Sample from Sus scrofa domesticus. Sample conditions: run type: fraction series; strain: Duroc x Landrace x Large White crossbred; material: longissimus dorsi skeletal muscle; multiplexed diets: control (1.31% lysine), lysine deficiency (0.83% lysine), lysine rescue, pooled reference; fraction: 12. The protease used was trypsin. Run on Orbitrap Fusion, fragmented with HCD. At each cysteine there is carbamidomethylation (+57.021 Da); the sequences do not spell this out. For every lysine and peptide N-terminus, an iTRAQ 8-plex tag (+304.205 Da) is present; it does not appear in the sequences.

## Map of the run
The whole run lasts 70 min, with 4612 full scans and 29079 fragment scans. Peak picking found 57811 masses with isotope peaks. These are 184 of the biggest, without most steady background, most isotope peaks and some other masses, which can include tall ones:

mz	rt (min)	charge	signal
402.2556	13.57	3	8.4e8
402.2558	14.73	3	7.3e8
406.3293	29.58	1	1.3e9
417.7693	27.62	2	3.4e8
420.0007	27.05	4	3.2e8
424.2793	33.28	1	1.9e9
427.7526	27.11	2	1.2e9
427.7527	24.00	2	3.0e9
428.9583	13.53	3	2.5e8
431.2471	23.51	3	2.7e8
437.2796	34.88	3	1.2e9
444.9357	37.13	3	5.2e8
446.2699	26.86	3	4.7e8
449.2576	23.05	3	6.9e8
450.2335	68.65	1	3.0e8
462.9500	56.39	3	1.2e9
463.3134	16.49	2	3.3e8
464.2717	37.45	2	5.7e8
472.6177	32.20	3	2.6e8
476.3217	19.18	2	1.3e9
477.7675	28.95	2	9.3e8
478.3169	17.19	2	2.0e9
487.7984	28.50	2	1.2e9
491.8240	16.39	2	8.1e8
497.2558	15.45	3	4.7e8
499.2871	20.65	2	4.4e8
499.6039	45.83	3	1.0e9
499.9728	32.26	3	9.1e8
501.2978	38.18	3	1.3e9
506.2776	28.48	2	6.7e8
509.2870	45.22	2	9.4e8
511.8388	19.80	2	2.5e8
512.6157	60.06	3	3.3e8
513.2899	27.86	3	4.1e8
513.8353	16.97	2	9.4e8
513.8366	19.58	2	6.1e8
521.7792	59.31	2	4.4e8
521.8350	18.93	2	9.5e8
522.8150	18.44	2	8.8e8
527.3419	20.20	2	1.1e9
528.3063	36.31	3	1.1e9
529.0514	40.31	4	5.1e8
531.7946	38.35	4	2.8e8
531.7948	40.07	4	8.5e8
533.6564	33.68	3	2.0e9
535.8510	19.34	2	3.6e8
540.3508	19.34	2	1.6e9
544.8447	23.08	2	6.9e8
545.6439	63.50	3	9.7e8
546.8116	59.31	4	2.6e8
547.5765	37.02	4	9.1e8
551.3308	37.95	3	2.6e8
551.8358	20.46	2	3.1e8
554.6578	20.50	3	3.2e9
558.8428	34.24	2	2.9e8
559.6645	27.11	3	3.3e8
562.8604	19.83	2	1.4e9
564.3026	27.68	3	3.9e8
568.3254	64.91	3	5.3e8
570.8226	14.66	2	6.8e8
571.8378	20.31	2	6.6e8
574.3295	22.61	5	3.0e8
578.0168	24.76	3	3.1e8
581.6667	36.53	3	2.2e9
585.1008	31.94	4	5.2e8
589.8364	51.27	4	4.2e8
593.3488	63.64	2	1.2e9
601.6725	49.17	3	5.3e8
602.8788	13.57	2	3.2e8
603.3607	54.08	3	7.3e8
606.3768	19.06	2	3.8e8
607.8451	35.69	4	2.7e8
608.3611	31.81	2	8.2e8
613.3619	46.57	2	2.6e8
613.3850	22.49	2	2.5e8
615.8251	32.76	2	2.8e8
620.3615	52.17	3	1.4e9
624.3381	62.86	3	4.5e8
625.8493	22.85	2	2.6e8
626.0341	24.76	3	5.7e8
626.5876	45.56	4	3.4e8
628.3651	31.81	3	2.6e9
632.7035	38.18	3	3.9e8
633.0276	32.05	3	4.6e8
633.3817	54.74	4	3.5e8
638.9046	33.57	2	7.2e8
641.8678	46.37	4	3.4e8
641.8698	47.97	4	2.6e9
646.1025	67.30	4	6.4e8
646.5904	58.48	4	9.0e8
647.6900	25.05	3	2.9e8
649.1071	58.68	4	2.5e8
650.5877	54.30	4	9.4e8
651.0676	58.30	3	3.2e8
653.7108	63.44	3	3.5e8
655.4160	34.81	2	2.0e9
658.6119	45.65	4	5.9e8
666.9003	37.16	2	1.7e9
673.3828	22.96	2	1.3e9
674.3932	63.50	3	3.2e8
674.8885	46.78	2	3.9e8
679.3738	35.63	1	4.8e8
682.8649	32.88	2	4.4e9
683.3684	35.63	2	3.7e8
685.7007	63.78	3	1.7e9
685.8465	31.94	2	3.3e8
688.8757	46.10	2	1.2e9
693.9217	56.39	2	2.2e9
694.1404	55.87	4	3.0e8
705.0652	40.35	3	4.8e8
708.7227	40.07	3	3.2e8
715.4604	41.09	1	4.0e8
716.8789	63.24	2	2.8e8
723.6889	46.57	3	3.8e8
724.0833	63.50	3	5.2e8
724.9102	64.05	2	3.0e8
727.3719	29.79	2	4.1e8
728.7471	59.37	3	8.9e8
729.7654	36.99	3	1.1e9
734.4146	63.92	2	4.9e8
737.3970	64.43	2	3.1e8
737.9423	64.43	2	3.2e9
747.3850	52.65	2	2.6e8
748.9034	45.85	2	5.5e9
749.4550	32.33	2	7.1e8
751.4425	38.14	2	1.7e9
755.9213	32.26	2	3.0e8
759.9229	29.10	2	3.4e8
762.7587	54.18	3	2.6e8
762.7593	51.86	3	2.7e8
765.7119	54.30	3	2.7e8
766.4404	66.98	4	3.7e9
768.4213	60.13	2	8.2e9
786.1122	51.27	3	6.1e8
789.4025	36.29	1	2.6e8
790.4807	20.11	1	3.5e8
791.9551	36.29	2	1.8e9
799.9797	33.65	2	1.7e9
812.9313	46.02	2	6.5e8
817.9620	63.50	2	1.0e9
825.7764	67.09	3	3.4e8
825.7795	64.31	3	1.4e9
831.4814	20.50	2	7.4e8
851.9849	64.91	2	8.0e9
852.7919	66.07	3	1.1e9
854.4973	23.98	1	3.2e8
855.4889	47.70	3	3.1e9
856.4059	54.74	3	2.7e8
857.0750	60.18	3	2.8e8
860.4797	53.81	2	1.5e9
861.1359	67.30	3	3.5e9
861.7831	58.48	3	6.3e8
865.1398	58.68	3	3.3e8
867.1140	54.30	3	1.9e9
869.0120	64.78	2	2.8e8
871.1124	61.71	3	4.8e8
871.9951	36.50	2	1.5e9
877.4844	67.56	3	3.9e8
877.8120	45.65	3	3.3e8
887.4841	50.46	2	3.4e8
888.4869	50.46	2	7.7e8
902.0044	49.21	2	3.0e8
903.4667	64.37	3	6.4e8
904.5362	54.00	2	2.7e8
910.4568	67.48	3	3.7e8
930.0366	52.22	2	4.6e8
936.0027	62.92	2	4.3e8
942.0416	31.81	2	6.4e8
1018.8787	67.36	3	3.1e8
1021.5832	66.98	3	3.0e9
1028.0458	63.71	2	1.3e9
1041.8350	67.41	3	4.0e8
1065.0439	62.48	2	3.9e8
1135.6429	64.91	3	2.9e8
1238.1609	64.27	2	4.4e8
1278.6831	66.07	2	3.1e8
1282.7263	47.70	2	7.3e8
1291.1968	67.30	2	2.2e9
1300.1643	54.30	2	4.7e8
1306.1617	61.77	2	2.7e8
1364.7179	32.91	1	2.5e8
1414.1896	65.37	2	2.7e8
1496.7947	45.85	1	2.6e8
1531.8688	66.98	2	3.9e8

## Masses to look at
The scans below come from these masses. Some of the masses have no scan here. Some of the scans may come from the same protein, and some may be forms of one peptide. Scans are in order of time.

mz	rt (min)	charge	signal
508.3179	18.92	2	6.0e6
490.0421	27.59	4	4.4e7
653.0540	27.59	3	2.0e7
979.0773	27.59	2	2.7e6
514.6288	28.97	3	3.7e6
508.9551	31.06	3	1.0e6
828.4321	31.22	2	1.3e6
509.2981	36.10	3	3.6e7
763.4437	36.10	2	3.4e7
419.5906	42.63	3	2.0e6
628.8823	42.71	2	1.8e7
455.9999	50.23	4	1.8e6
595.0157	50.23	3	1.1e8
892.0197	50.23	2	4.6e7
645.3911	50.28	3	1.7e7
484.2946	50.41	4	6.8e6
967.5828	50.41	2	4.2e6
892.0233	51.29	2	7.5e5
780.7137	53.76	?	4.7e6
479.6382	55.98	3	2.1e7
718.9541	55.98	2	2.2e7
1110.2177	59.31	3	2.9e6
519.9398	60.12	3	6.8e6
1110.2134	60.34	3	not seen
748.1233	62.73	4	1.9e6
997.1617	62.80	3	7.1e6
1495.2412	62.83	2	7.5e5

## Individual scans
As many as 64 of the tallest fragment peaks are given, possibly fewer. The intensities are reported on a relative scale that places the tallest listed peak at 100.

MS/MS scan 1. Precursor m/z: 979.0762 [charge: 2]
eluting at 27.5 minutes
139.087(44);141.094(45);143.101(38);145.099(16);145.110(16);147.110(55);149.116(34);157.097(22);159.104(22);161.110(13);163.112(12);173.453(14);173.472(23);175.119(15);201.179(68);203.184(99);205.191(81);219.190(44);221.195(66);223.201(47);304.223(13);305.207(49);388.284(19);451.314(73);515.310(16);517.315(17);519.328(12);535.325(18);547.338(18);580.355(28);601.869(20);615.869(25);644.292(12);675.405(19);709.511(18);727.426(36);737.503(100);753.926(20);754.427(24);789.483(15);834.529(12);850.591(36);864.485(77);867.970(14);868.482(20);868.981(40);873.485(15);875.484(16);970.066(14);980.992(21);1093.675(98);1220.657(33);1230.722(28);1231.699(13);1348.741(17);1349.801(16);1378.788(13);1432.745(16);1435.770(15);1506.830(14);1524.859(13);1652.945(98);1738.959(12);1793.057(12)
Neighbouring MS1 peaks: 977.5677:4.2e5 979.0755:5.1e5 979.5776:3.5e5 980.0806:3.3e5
Rank 1: KIQDHFEK
Certainty: confident
Source protein: Glycogen debranching enzyme (A0A8D2C351)
Fragment assignments: 451.314: y1 | 580.355: y2 | 727.426: y3 | 864.485: y4 | 1220.657: y7 | 737.503: b1 | 850.591: b2 | 1093.675: b4 | 547.338: b4++ | 1230.722: b5 | 615.869: b5++ | 1506.830: b7 | 753.926: b7++ | 709.511: a1 | 970.066: p-H2O++ | 754.427: b7++ isotope

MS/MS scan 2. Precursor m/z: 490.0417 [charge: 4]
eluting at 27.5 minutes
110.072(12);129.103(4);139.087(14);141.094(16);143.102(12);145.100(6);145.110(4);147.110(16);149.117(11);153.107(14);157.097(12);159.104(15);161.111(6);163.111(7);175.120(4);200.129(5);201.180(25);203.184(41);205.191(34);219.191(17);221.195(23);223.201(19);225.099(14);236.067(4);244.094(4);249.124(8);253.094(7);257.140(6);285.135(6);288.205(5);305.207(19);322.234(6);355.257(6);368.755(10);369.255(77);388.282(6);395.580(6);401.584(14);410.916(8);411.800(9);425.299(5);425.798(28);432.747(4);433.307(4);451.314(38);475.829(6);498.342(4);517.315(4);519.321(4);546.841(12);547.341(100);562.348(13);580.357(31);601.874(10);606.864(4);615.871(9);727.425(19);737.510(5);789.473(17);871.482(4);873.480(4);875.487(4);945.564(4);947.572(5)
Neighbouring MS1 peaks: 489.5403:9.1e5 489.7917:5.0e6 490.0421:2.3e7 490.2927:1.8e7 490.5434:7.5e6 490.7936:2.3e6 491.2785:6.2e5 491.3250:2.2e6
Same neutral mass as scan 1, in a different charge state and at about the same time. The peaks in common include that scan's b1, b4++, b5++, y1, y2 and y3.
Rank 1: KIQDHFEK
Certainty: confident
Source protein: Glycogen debranching enzyme (A0A8D2C351)
Fragment assignments: 451.314: y1 | 580.357: y2 | 727.425: y3 | 432.747: y4++ | 737.510: b1 | 369.255: b1++ | 425.798: b2++ | 547.341: b4++ | 615.871: b5++ | 410.916: b5+++ | 433.307: y1-H2O | 562.348: y2-H2O | 606.864: b5-H2O++ | 225.099: DH-CO internal | 253.094: DH internal | 257.140: HF-CO internal | 285.135: HF internal | 110.072: immonium H

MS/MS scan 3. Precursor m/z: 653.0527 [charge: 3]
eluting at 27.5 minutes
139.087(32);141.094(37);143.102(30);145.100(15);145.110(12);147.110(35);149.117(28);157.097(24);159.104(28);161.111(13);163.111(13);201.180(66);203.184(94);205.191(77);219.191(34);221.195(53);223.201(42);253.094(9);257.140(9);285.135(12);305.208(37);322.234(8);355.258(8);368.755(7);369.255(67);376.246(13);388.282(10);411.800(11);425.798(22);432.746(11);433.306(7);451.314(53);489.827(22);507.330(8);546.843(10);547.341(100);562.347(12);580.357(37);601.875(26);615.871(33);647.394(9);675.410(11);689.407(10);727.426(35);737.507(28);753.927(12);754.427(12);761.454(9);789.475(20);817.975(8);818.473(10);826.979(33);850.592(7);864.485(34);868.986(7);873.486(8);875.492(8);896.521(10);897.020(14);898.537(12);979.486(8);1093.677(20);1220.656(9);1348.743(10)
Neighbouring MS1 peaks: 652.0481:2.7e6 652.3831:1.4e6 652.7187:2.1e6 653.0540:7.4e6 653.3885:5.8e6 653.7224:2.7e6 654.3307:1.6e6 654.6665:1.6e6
Same neutral mass as scan 2, at another charge and at about the same time. The peaks in common include scan 2's b1++, b2++, b4++, b5++, y1, y2, y3 and y4++.
Rank 1: KIQDHFEK
Certainty: confident
Source protein: Glycogen debranching enzyme (A0A8D2C351)
Fragment assignments: 451.314: y1 | 580.357: y2 | 727.426: y3 | 864.485: y4 | 432.746: y4++ | 1220.656: y7 | 737.507: b1 | 369.255: b1++ | 850.592: b2 | 425.798: b2++ | 489.827: b3++ | 1093.677: b4 | 547.341: b4++ | 615.871: b5++ | 689.407: b6++ | 753.927: b7++ | 433.306: y1-H2O | 562.347: y2-H2O | 754.427: b7++ isotope

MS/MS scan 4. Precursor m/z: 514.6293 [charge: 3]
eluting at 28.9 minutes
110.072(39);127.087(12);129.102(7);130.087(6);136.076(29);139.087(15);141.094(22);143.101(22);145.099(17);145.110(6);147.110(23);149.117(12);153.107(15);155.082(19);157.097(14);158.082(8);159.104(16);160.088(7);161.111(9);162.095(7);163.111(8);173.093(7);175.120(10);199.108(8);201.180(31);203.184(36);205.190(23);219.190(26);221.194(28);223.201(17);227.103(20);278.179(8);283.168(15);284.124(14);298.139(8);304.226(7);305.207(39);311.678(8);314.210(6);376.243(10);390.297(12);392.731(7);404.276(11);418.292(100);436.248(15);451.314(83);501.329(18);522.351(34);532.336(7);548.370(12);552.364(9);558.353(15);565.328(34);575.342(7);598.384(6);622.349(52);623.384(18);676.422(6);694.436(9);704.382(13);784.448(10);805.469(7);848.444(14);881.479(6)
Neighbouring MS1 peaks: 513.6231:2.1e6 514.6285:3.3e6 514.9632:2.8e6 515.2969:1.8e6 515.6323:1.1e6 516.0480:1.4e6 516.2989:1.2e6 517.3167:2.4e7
Rank 1: LM[+15.9949]GPEATAK
Certainty: confident
Source protein: Glycogen debranching enzyme (A0A8D2C351)
Fragment assignments: 451.314: y1 | 522.351: y2 | 694.436: y4 | 418.292: b1 | 565.328: b2 | 622.349: b3 | 848.444: b5 | 676.422: y4-H2O | 805.469: y5-H2O | 501.329: b2-CH4SO | 558.353: b3-CH4SO | 784.448: b5-CH4SO | 390.297: a1 | 284.124: GPE internal | 298.139: PEA internal

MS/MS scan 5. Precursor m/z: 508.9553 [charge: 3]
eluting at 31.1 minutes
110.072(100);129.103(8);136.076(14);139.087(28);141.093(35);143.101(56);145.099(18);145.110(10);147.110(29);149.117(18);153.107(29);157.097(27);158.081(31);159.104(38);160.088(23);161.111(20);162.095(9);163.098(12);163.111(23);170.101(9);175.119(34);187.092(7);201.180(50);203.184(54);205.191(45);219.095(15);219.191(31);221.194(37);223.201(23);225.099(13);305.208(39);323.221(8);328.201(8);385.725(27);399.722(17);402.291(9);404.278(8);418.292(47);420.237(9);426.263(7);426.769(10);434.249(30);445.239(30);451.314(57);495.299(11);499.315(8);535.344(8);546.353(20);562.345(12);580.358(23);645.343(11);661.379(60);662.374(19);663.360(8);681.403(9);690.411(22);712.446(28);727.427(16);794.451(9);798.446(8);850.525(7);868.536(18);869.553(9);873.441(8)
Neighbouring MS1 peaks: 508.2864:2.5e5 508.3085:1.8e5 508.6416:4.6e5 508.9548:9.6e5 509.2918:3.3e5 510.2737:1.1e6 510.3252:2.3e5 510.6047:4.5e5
Relative to scan 3, this peptide measures about 432.29 Da lighter. The peaks in common include that scan's y1, y2 and y3. Shifted by that mass, divided by the ion's charge: scan 3's b2 to 418.292 (b1 here), b4 to 661.379 (b3 here), b5++ to 399.722 (b4++ here).
Rank 1: IQDHFEK
Certainty: confident
Source protein: Glycogen debranching enzyme (A0A8D2C351)
Fragment assignments: 451.314: y1 | 580.358: y2 | 727.427: y3 | 418.292: b1 | 546.353: b2 | 661.379: b3 | 399.722: b4++ | 562.345: y2-H2O | 110.072: immonium H

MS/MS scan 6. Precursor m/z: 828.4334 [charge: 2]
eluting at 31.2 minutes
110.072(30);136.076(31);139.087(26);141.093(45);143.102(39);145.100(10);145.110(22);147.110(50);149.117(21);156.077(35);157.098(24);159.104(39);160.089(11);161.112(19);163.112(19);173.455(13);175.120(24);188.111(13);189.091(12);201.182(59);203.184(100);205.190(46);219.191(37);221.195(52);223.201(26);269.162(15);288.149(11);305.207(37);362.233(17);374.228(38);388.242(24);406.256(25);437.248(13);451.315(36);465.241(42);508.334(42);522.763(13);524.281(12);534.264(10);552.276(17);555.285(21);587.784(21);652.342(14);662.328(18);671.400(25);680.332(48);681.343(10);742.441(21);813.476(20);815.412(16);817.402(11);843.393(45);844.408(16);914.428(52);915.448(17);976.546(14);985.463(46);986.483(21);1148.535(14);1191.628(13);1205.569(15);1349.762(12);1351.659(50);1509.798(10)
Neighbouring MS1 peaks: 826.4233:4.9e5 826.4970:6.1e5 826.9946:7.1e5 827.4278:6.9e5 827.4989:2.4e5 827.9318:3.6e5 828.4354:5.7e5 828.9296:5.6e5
Rank 1: CSQYAAYGK
Certainty: confident
Source protein: Vitamin D-binding protein (GC, A0A8D0T3D6)
Fragment assignments: 451.315: y1 | 508.334: y2 | 671.400: y3 | 742.441: y4 | 813.476: y5 | 976.546: y6 | 1191.628: y8 | 465.241: b1 | 552.276: b2 | 680.332: b3 | 843.393: b4 | 914.428: b5 | 985.463: b6 | 1148.535: b7 | 1205.569: b8 | 534.264: b2-H2O | 662.328: b3-H2O | 437.248: a1 | 524.281: a2 | 652.342: a3 | 136.076: immonium Y

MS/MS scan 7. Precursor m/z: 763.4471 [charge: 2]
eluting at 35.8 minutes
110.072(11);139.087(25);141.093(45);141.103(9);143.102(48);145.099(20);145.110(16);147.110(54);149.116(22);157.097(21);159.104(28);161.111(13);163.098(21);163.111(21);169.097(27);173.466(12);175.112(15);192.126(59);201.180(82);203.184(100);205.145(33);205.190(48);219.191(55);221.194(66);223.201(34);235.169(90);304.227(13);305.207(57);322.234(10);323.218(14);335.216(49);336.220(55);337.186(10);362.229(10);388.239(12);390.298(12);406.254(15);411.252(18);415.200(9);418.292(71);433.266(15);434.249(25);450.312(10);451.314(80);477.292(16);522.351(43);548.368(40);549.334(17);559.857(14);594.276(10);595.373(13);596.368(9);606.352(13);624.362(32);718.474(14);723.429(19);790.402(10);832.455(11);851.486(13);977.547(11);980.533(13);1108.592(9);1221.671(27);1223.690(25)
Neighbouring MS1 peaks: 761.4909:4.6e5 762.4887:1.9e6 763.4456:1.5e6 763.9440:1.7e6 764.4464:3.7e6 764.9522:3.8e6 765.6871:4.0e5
Compared with scan 4, this peptide measures about 15.99 Da lighter. Shared peaks include scan 4's b1, y1 and y2. Shifted by that mass: that scan's b2 to 549.334, b3 to 606.352, b5 to 832.455.
Rank 1: LMGPEATAK
Certainty: probable
Source protein: Glycogen debranching enzyme (A0A8D2C351)
Fragment assignments: 451.314: y1 | 522.351: y2 | 977.547: y7 | 1108.592: y8 | 418.292: b1 | 549.334: b2 | 606.352: b3 | 832.455: b5 | 390.298: a1 | 305.207: tag ion

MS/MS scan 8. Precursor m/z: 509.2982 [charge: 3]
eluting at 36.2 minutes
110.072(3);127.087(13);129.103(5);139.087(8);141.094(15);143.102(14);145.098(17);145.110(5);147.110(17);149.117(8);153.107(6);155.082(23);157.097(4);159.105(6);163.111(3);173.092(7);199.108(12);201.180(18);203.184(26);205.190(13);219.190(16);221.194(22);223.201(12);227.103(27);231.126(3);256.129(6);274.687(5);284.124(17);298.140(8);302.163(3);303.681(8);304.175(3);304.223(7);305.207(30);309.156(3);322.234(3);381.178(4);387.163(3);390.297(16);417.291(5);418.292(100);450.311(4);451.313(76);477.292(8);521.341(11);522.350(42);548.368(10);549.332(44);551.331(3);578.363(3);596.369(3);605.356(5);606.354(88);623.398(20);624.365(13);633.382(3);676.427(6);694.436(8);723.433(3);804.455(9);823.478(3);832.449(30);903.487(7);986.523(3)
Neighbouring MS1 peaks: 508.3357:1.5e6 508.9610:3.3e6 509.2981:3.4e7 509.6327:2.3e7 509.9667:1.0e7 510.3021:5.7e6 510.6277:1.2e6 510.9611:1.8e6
The same neutral mass as scan 7, at another charge and at about the same time. The peaks in common include scan 7's b1, b2, b3, b5, y1 and y2.
Rank 1: LMGPEATAK
Certainty: confident
Source protein: Glycogen debranching enzyme (A0A8D2C351)
Fragment assignments: 451.313: y1 | 522.350: y2 | 623.398: y3 | 694.436: y4 | 823.478: y5 | 418.292: b1 | 549.332: b2 | 606.354: b3 | 832.449: b5 | 903.487: b6 | 676.427: y4-H2O | 986.523: b7-H2O | 390.297: a1 | 521.341: a2 | 578.363: a3 | 804.455: a5 | 127.087: GP-CO internal | 155.082: GP internal | 173.092: AT internal | 199.108: PE-CO internal | 227.103: PE internal | 284.124: GPE internal | 298.140: PEA internal

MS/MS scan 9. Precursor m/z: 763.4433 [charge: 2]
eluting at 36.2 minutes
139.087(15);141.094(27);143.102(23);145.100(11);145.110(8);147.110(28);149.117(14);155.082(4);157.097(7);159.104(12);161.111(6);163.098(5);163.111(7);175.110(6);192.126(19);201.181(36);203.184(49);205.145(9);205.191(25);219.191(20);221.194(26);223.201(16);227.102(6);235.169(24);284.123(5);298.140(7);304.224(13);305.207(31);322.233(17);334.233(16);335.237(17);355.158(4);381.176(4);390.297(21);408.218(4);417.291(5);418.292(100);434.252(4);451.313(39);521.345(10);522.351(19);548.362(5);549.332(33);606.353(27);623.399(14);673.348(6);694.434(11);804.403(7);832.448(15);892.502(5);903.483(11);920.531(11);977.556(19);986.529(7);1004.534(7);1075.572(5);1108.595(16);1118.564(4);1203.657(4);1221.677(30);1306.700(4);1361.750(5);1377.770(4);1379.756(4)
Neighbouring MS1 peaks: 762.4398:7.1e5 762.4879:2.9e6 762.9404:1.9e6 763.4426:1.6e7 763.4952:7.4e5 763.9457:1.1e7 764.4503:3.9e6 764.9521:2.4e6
The same neutral mass as scan 8, at another charge and at about the same time. Recurring here: that scan's b2, b3, b5, b6, y1, y2, y3 and y4.
Rank 1: LMGPEATAK
Certainty: confident
Source protein: Glycogen debranching enzyme (A0A8D2C351)
Fragment assignments: 451.313: y1 | 522.351: y2 | 623.399: y3 | 694.434: y4 | 920.531: y6 | 977.556: y7 | 1108.595: y8 | 418.292: b1 | 549.332: b2 | 606.353: b3 | 832.448: b5 | 903.483: b6 | 1004.534: b7 | 1075.572: b8 | 986.529: b7-H2O | 390.297: a1 | 521.345: a2 | 284.123: GPE internal | 298.140: PEA internal | 355.158: GPEA internal

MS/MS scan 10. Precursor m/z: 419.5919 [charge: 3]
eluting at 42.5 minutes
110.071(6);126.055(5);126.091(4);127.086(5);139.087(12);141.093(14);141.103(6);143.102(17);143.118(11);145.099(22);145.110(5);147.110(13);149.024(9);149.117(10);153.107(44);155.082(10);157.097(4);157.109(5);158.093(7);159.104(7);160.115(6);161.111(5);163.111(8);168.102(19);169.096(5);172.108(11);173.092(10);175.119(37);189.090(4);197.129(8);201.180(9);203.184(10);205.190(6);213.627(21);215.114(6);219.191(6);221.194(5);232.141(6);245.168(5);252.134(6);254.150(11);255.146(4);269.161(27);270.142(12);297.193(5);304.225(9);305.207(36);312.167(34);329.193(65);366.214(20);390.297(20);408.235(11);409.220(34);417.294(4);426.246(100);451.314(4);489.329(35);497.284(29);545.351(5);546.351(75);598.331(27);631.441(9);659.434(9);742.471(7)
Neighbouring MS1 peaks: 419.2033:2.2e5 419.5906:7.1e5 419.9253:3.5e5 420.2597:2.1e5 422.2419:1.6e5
Rank 1: IAGLTAPPGR
Certainty: confident
Source protein: Succinate--CoA ligase [ADP/GDP-forming] subunit alpha, mitochondrial (SUCLG1, O19069)
Fragment assignments: 175.119: y1 | 232.141: y2 | 329.193: y3 | 426.246: y4 | 213.627: y4++ | 497.284: y5 | 598.331: y6 | 489.329: b2 | 546.351: b3 | 659.434: b4 | 157.109: y1-H2O | 158.093: y1-NH3 | 215.114: y2-NH3 | 312.167: y3-NH3 | 408.235: y4-H2O | 409.220: y4-NH3 | 742.471: b5-H2O | 631.441: a4 | 127.086: PG-CO internal | 141.103: AP-CO internal | 145.099: TA-CO internal | 155.082: PG internal | 169.096: AP internal | 173.092: TA internal | 252.134: PPG internal

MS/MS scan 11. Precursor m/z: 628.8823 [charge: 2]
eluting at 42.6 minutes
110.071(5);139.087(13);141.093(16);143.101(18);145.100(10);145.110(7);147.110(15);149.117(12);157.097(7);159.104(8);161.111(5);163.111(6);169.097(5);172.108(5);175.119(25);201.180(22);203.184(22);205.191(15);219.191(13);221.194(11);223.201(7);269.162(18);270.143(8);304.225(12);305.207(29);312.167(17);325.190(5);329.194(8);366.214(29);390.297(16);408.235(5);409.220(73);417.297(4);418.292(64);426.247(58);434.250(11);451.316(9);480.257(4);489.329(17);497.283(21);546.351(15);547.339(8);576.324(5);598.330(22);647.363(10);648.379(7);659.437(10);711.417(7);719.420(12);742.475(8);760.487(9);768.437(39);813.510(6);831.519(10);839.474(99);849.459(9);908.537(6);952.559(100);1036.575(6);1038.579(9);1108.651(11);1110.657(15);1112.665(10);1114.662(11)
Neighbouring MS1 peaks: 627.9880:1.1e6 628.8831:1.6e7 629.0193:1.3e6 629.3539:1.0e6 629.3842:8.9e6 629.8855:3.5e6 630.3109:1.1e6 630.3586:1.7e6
The same neutral mass as scan 10, at another charge and at about the same time. Shared peaks include scan 10's b2, b3, b4, y1, y3, y4, y5 and y6.
Rank 1: IAGLTAPPGR
Certainty: confident
Source protein: Succinate--CoA ligase [ADP/GDP-forming] subunit alpha, mitochondrial (SUCLG1, O19069)
Fragment assignments: 175.119: y1 | 329.194: y3 | 426.247: y4 | 497.283: y5 | 598.330: y6 | 711.417: y7 | 768.437: y8 | 839.474: y9 | 418.292: b1 | 489.329: b2 | 546.351: b3 | 659.437: b4 | 760.487: b5 | 831.519: b6 | 312.167: y3-NH3 | 408.235: y4-H2O | 409.220: y4-NH3 | 480.257: y5-NH3 | 742.475: b5-H2O | 813.510: b6-H2O | 390.297: a1 | 169.097: AP internal | 270.143: TAP internal

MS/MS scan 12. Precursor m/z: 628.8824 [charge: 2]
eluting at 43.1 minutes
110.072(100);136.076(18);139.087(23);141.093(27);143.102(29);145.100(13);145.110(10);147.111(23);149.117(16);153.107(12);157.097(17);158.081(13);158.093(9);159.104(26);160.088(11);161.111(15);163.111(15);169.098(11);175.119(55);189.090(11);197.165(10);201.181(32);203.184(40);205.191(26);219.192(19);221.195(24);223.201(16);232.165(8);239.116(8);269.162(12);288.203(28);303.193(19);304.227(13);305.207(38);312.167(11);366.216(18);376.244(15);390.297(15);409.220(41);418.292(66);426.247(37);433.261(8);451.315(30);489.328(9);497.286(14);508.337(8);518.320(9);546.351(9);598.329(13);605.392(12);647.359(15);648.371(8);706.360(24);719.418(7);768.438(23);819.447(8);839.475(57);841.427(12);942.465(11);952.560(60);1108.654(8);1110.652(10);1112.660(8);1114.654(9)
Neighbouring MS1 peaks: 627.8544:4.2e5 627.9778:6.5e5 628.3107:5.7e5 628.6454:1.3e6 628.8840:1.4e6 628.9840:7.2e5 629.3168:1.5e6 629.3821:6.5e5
The same precursor as scan 11 and at about the same time. Shared peaks include scan 11's b2, b3, y1, y4, y5, y6, y8 and y9.
Rank 1: IAGLTAPPGR
Certainty: confident
Source protein: Succinate--CoA ligase [ADP/GDP-forming] subunit alpha, mitochondrial (SUCLG1, O19069)
Fragment assignments: 175.119: y1 | 426.247: y4 | 497.286: y5 | 598.329: y6 | 768.438: y8 | 839.475: y9 | 418.292: b1 | 489.328: b2 | 546.351: b3 | 158.093: y1-NH3 | 312.167: y3-NH3 | 409.220: y4-NH3 | 390.297: a1

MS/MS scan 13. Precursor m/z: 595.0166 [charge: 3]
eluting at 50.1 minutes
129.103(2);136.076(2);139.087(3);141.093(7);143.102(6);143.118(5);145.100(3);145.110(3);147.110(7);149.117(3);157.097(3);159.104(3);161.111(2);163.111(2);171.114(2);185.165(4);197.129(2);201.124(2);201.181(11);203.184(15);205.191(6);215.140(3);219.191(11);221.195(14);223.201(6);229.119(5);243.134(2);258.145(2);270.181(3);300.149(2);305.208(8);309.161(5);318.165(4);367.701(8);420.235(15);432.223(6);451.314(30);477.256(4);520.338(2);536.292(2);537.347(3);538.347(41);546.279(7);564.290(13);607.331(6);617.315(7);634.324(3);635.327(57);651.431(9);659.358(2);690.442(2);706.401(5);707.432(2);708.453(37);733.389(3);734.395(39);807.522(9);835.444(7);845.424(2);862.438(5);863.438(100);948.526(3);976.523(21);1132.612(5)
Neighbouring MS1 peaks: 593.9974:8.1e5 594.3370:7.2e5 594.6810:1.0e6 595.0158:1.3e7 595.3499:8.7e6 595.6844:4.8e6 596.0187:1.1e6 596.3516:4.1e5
Rank 1: DGSAVEIVGLSK
Certainty: confident
Source protein: Glycogen debranching enzyme (A0A8D2C351)
Fragment assignments: 451.314: y1 | 538.347: y2 | 651.431: y3 | 708.453: y4 | 807.522: y5 | 420.235: b1 | 477.256: b2 | 564.290: b3 | 635.327: b4 | 734.395: b5 | 863.438: b6 | 976.523: b7 | 1132.612: b9 | 520.338: y2-H2O | 690.442: y4-H2O | 546.279: b3-H2O | 617.315: b4-H2O | 845.424: b6-H2O | 536.292: a3 | 607.331: a4 | 706.401: a5 | 835.444: a6 | 948.526: a7 | 129.103: VG-CO internal | 143.118: AV-CO internal | 157.097: VG internal | 171.114: AV internal | 201.124: LS internal | 215.140: EI-CO internal | 229.119: VE internal | 243.134: EI internal | 258.145: SAV internal | 270.181: IVG internal

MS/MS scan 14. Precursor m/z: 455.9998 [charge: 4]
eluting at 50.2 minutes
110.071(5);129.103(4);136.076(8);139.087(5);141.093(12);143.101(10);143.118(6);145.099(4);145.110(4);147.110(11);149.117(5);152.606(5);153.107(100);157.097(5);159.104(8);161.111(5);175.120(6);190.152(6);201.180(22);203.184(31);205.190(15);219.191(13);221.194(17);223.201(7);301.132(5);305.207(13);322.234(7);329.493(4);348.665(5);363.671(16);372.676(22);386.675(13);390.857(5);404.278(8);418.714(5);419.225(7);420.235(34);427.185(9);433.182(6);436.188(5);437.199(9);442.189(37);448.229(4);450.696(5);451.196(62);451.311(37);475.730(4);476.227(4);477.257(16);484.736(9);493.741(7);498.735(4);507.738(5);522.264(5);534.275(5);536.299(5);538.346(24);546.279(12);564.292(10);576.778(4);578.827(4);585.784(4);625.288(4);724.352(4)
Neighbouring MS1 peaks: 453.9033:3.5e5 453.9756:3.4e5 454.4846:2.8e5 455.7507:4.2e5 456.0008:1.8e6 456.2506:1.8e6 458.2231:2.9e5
Rank 1: DGSAVEIVGLSK with a calcium ion in place of two protons (+37.947 Da) (unlocalised)
Certainty: possible
Source protein: Glycogen debranching enzyme (A0A8D2C351), if the peptide is right
Fragment assignments: 451.311: y1 | 538.346: y2 | 420.235: b1 | 477.257: b2 | 564.292: b3 | 546.279: b3-H2O | 536.299: a3 | 305.207: tag ion

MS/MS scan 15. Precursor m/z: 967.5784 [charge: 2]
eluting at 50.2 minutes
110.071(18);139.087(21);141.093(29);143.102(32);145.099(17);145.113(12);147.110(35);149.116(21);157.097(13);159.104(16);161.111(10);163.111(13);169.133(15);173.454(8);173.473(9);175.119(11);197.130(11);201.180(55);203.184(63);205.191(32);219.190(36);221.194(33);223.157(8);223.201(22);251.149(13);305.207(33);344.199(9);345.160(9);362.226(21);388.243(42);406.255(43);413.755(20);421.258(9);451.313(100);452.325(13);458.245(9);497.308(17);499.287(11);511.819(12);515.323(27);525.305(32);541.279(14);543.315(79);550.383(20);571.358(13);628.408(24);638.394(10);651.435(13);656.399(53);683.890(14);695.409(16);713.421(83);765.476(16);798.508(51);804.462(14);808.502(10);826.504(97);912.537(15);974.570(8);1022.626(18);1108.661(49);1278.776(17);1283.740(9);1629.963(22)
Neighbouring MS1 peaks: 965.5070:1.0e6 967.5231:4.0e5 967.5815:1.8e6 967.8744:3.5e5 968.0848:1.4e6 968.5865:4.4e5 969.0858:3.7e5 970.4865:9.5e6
Rank 1: THLGLPVFNTVK
Certainty: confident
Source protein: Succinate--CoA ligase [ADP/GDP-forming] subunit alpha, mitochondrial (SUCLG1, O19069)
Fragment assignments: 451.313: y1 | 550.383: y2 | 651.435: y3 | 765.476: y4 | 912.537: y5 | 1108.661: y7 | 1278.776: y9 | 406.255: b1 | 543.315: b2 | 656.399: b3 | 713.421: b4 | 826.504: b5 | 1022.626: b7 | 511.819: b7++ | 1283.740: b9 | 497.308: y6-H2O++ | 525.305: b2-H2O | 638.394: b3-H2O | 695.409: b4-H2O | 808.502: b5-H2O | 683.890: b10-H2O++ | 515.323: a2 | 628.408: a3 | 798.508: a5 | 251.149: HL internal | 110.071: immonium H

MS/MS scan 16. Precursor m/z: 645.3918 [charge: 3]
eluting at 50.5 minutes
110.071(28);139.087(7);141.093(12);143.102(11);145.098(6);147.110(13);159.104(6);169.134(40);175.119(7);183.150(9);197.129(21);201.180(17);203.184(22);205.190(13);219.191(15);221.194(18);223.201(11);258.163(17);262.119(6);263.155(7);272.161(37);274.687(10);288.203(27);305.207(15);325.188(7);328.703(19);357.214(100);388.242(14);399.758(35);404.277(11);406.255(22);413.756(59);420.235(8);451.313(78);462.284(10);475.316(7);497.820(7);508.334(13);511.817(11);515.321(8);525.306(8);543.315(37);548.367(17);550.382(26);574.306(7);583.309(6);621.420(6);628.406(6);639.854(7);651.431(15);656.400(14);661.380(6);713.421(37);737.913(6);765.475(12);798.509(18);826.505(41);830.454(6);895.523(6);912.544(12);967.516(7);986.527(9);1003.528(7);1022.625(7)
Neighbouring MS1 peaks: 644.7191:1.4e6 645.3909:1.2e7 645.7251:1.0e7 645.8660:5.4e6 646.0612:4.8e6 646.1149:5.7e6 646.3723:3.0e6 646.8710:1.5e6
The same neutral mass as scan 15, in a different charge state and at about the same time. The peaks in common include scan 15's b5, b7, b7++, y1, y2, y3, y4 and y5.
Rank 1: THLGLPVFNTVK
Certainty: confident
Source protein: Succinate--CoA ligase [ADP/GDP-forming] subunit alpha, mitochondrial (SUCLG1, O19069)
Fragment assignments: 451.313: y1 | 550.382: y2 | 651.431: y3 | 765.475: y4 | 912.544: y5 | 406.255: b1 | 543.315: b2 | 272.161: b2++ | 656.400: b3 | 328.703: b3++ | 713.421: b4 | 357.214: b4++ | 826.505: b5 | 413.756: b5++ | 462.284: b6++ | 1022.625: b7 | 511.817: b7++ | 895.523: y5-NH3 | 525.306: b2-H2O | 263.155: b2-H2O++ | 515.321: a2 | 628.406: a3 | 798.509: a5 | 169.134: PV-CO internal | 197.129: PV internal | 262.119: FN internal | 110.071: immonium H

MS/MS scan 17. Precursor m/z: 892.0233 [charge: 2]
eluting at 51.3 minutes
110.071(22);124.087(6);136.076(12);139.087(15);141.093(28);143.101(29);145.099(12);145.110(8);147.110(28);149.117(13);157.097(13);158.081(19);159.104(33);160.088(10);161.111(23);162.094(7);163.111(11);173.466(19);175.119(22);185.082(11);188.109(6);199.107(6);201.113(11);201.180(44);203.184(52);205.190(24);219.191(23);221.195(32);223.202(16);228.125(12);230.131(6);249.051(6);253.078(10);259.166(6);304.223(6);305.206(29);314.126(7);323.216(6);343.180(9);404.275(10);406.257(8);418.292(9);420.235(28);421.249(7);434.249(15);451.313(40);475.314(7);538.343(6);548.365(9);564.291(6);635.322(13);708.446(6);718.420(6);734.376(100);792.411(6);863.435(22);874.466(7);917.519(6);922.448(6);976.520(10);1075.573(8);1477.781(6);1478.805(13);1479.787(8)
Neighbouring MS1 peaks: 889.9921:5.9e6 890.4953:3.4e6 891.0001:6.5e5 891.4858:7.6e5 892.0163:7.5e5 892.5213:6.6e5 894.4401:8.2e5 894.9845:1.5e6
The same neutral mass as scan 13, in a different charge state. Recurring here: that scan's b1, b3, b4, b6, b7, y1, y2 and y4.
Rank 1: DGSAVEIVGLSK
Certainty: probable
Source protein: Glycogen debranching enzyme (A0A8D2C351)
Fragment assignments: 451.313: y1 | 538.343: y2 | 708.446: y4 | 420.235: b1 | 564.291: b3 | 635.322: b4 | 863.435: b6 | 976.520: b7 | 1075.573: b8 | 305.206: tag ion

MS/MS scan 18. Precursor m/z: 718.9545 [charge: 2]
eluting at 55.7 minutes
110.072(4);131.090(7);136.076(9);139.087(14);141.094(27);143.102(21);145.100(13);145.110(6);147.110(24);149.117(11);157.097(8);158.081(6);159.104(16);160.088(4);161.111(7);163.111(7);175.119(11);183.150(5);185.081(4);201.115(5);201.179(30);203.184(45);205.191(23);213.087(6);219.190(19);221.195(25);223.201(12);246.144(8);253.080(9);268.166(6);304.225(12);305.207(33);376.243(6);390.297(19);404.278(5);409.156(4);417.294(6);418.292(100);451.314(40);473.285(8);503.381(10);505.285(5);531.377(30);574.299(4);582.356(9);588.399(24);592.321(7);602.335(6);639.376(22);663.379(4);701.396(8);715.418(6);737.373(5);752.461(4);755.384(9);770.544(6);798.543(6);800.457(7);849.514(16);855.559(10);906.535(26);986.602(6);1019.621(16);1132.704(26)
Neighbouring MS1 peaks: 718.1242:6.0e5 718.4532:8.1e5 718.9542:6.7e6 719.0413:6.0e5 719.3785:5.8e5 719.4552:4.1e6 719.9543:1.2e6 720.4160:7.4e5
Rank 1: LLGPLGMK
Certainty: confident
Source protein: Glycogen debranching enzyme (A0A8D2C351)
Fragment assignments: 451.314: y1 | 582.356: y2 | 639.376: y3 | 752.461: y4 | 849.514: y5 | 906.535: y6 | 1019.621: y7 | 418.292: b1 | 531.377: b2 | 588.399: b3 | 798.543: b5 | 855.559: b6 | 986.602: b7 | 390.297: a1 | 503.381: a2 | 770.544: a5 | 268.166: LGP internal

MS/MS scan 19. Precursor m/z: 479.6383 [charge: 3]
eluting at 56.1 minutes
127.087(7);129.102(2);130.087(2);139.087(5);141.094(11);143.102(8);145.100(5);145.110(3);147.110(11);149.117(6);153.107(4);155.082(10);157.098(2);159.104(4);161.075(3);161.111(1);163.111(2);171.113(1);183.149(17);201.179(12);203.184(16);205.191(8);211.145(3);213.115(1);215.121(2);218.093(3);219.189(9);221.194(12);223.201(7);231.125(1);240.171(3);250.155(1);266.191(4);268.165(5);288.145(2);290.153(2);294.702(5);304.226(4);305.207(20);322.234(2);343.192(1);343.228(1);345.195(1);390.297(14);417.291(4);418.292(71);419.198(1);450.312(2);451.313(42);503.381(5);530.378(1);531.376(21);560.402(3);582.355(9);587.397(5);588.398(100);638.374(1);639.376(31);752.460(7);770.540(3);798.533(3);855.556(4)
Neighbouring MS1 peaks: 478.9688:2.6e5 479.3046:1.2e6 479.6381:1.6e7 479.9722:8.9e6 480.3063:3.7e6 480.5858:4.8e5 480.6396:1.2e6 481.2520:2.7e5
The same neutral mass as scan 18, in a different charge state and at about the same time. The peaks in common include that scan's b2, b3, b5, b6, y1, y2, y3 and y4.
Rank 1: LLGPLGMK
Certainty: confident
Source protein: Glycogen debranching enzyme (A0A8D2C351)
Fragment assignments: 451.313: y1 | 582.355: y2 | 639.376: y3 | 752.460: y4 | 418.292: b1 | 531.376: b2 | 588.398: b3 | 798.533: b5 | 855.556: b6 | 390.297: a1 | 503.381: a2 | 560.402: a3 | 770.540: a5 | 127.087: GP-CO internal | 155.082: GP internal | 171.113: LG internal | 183.149: PL-CO internal | 211.145: PL internal | 268.165: LGP internal

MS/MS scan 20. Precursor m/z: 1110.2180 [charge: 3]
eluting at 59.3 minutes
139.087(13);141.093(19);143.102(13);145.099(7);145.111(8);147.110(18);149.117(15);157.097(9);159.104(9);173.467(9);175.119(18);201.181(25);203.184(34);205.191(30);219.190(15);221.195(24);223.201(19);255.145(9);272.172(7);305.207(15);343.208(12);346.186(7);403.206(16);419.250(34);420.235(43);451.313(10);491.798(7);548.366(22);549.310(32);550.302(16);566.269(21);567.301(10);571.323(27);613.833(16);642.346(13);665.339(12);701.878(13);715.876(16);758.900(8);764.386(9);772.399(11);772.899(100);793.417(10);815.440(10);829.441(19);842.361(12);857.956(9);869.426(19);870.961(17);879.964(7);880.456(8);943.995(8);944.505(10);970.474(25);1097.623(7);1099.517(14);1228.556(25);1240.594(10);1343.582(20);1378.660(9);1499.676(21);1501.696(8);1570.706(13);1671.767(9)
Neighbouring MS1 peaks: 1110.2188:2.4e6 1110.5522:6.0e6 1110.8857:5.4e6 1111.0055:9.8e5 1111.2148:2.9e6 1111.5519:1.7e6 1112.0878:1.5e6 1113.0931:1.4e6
Rank 1: NMKDEGFNITAGVDEETGFVYGGNR
Certainty: confident
Source protein: Glycogen debranching enzyme (A0A8D2C351)
Fragment assignments: 175.119: y1 | 346.186: y3 | 403.206: y4 | 566.269: y5 | 665.339: y6 | 869.426: y8 | 970.474: y9 | 1099.517: y10 | 1228.556: y11 | 1343.582: y12 | 1499.676: y14 | 1570.706: y15 | 1671.767: y16 | 419.250: b1 | 550.302: b2 | 491.798: b3++ | 1097.623: b4 | 549.310: b4++ | 613.833: b5++ | 642.346: b6++ | 715.876: b7++ | 772.899: b8++ | 829.441: b9++ | 879.964: b10++ | 943.995: b12++ | 764.386: b8-NH3++ | 870.961: b10-H2O++ | 157.097: GV internal

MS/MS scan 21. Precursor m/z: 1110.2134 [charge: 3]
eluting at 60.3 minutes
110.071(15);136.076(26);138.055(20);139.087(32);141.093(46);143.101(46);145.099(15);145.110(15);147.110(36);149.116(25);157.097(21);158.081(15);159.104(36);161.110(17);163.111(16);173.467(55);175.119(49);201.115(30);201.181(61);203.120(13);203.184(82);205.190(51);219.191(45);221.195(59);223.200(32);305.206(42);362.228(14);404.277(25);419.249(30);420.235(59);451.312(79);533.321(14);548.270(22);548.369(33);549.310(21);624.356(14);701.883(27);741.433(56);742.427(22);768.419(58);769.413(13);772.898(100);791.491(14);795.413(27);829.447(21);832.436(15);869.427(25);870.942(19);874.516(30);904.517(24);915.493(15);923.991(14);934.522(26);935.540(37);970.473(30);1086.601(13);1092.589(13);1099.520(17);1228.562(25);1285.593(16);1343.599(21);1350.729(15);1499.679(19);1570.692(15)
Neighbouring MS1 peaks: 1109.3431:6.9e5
The same precursor as scan 20. Shared peaks include that scan's y1, y8, y9, y10, y11, y12, y14 and y15.
Rank 1: NMKDEGFNITAGVDEETGFVYGGNR
Certainty: confident
Source protein: Glycogen debranching enzyme (A0A8D2C351)
Fragment assignments: 175.119: y1 | 869.427: y8 | 970.473: y9 | 1099.520: y10 | 1228.562: y11 | 1343.599: y12 | 1499.679: y14 | 1570.692: y15 | 419.249: b1 | 549.310: b4++ | 772.898: b8++ | 829.447: b9++ | 915.493: b11++ | 136.076: immonium Y

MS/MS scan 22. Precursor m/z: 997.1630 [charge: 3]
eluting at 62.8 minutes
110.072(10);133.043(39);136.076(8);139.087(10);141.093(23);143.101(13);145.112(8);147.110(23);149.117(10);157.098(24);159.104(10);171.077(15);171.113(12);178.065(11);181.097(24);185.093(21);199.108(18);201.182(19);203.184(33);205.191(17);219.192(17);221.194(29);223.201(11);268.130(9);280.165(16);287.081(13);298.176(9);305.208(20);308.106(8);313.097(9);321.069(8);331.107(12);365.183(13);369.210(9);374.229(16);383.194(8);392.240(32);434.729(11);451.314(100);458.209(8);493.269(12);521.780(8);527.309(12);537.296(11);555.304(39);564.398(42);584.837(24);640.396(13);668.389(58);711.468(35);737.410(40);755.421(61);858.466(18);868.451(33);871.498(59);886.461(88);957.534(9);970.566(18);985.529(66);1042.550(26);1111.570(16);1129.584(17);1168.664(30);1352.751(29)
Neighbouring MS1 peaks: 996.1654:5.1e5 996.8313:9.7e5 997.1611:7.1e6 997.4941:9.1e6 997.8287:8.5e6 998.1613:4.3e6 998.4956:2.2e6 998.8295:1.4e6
Rank 1: SYLSMVGSCCTSPSPTVCFLK
Certainty: confident
Source protein: Vitamin D-binding protein (GC, A0A8D0T3D6)
Fragment assignments: 451.314: y1 | 564.398: y2 | 711.468: y3 | 871.498: y4 | 970.566: y5 | 1168.664: y7 | 584.837: y7++ | 1352.751: y9 | 392.240: b1 | 555.304: b2 | 668.389: b3 | 755.421: b4 | 886.461: b5 | 985.529: b6 | 1042.550: b7 | 1129.584: b8 | 537.296: b2-H2O | 737.410: b4-H2O | 868.451: b5-H2O | 1111.570: b8-H2O | 527.309: a2 | 640.396: a3 | 858.466: a5 | 957.534: a6 | 157.098: VG internal | 171.113: PT-CO internal | 181.097: PT-H2O internal | 185.093: SP internal | 199.108: PT internal | 280.165: PTV-H2O internal | 298.176: PTV internal | 308.106: CF internal | 321.069: CC internal | 383.194: PSPT internal | 133.043: immonium C(cam) | 136.076: immonium Y

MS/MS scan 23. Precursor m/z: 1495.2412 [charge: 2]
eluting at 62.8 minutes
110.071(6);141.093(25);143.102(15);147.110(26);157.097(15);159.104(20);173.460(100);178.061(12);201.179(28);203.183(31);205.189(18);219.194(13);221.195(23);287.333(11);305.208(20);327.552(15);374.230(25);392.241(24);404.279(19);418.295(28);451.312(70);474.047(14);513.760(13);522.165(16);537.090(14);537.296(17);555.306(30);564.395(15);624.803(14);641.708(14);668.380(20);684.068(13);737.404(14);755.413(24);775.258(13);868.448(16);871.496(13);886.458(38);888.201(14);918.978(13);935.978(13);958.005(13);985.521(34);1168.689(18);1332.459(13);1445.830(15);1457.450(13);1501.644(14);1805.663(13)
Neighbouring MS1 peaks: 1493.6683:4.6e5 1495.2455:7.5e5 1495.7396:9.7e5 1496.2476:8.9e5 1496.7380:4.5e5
The same neutral mass as scan 22, at another charge and at about the same time. Recurring here: that scan's b2, b3, b4, b5, b6, y1, y2 and y4.
Rank 1: SYLSMVGSCCTSPSPTVCFLK
Certainty: confident
Source protein: Vitamin D-binding protein (GC, A0A8D0T3D6)
Fragment assignments: 451.312: y1 | 564.395: y2 | 871.496: y4 | 392.241: b1 | 555.306: b2 | 668.380: b3 | 755.413: b4 | 886.458: b5 | 985.521: b6 | 537.296: b2-H2O | 737.404: b4-H2O | 868.448: b5-H2O | 305.208: tag ion

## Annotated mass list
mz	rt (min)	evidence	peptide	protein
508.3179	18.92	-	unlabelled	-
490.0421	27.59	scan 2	KIQDHFEK	Glycogen debranching enzyme (A0A8D2C351)
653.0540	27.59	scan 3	KIQDHFEK	Glycogen debranching enzyme (A0A8D2C351)
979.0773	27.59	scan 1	KIQDHFEK	Glycogen debranching enzyme (A0A8D2C351)
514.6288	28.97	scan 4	LM[+15.9949]GPEATAK	Glycogen debranching enzyme (A0A8D2C351)
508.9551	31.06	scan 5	IQDHFEK	Glycogen debranching enzyme (A0A8D2C351)
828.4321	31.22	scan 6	CSQYAAYGK	Vitamin D-binding protein (A0A8D0T3D6)
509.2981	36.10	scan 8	LMGPEATAK	Glycogen debranching enzyme (A0A8D2C351)
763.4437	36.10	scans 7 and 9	LMGPEATAK	Glycogen debranching enzyme (A0A8D2C351)
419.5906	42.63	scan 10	IAGLTAPPGR	SUCLG1
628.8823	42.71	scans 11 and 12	IAGLTAPPGR	SUCLG1
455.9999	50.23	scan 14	DGSAVEIVGLSK with a calcium ion in place of two protons (+37.947 Da); the site is not settled (only a guess)	Glycogen debranching enzyme (A0A8D2C351), if the peptide is right
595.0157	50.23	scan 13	DGSAVEIVGLSK	Glycogen debranching enzyme (A0A8D2C351)
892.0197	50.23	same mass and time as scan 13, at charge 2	DGSAVEIVGLSK	Glycogen debranching enzyme (A0A8D2C351)
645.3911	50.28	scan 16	THLGLPVFNTVK	SUCLG1
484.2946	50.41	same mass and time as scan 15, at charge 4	THLGLPVFNTVK	SUCLG1
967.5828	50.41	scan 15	THLGLPVFNTVK	SUCLG1
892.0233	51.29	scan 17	DGSAVEIVGLSK	Glycogen debranching enzyme (A0A8D2C351)
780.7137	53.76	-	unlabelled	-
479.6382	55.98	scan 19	LLGPLGMK	Glycogen debranching enzyme (A0A8D2C351)
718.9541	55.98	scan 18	LLGPLGMK	Glycogen debranching enzyme (A0A8D2C351)
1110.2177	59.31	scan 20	NMKDEGFNITAGVDEETGFVYGGNR	Glycogen debranching enzyme (A0A8D2C351)
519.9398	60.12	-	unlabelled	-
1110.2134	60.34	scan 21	NMKDEGFNITAGVDEETGFVYGGNR	Glycogen debranching enzyme (A0A8D2C351)
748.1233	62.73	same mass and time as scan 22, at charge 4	SYLSMVGSCCTSPSPTVCFLK	Vitamin D-binding protein (A0A8D0T3D6)
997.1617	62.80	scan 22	SYLSMVGSCCTSPSPTVCFLK	Vitamin D-binding protein (A0A8D0T3D6)
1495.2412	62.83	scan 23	SYLSMVGSCCTSPSPTVCFLK	Vitamin D-binding protein (A0A8D0T3D6)

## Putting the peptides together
- Scans 1, 2, 3, 4, 5, 7, 8, 9, 13, 17, 18, 19, 20 and 21: 6 peptides of Glycogen debranching enzyme (A0A8D2C351). These scans cover residues 1238-1262, 1289-1300, 1339-1346, 1417-1424 and 1477-1485 of its 1541 residues. Scan 14 may belong here too.
- Scans 6, 22 and 23: 2 peptides of Vitamin D-binding protein (GC, A0A8D0T3D6). These scans cover residues 193-213 and 232-240 of its 485 residues.
- Scans 10, 11, 12, 15 and 16: 2 peptides of Succinate--CoA ligase [ADP/GDP-forming] subunit alpha, mitochondrial (SUCLG1, O19069). These scans cover residues 94-105 and 286-295 of its 346 residues.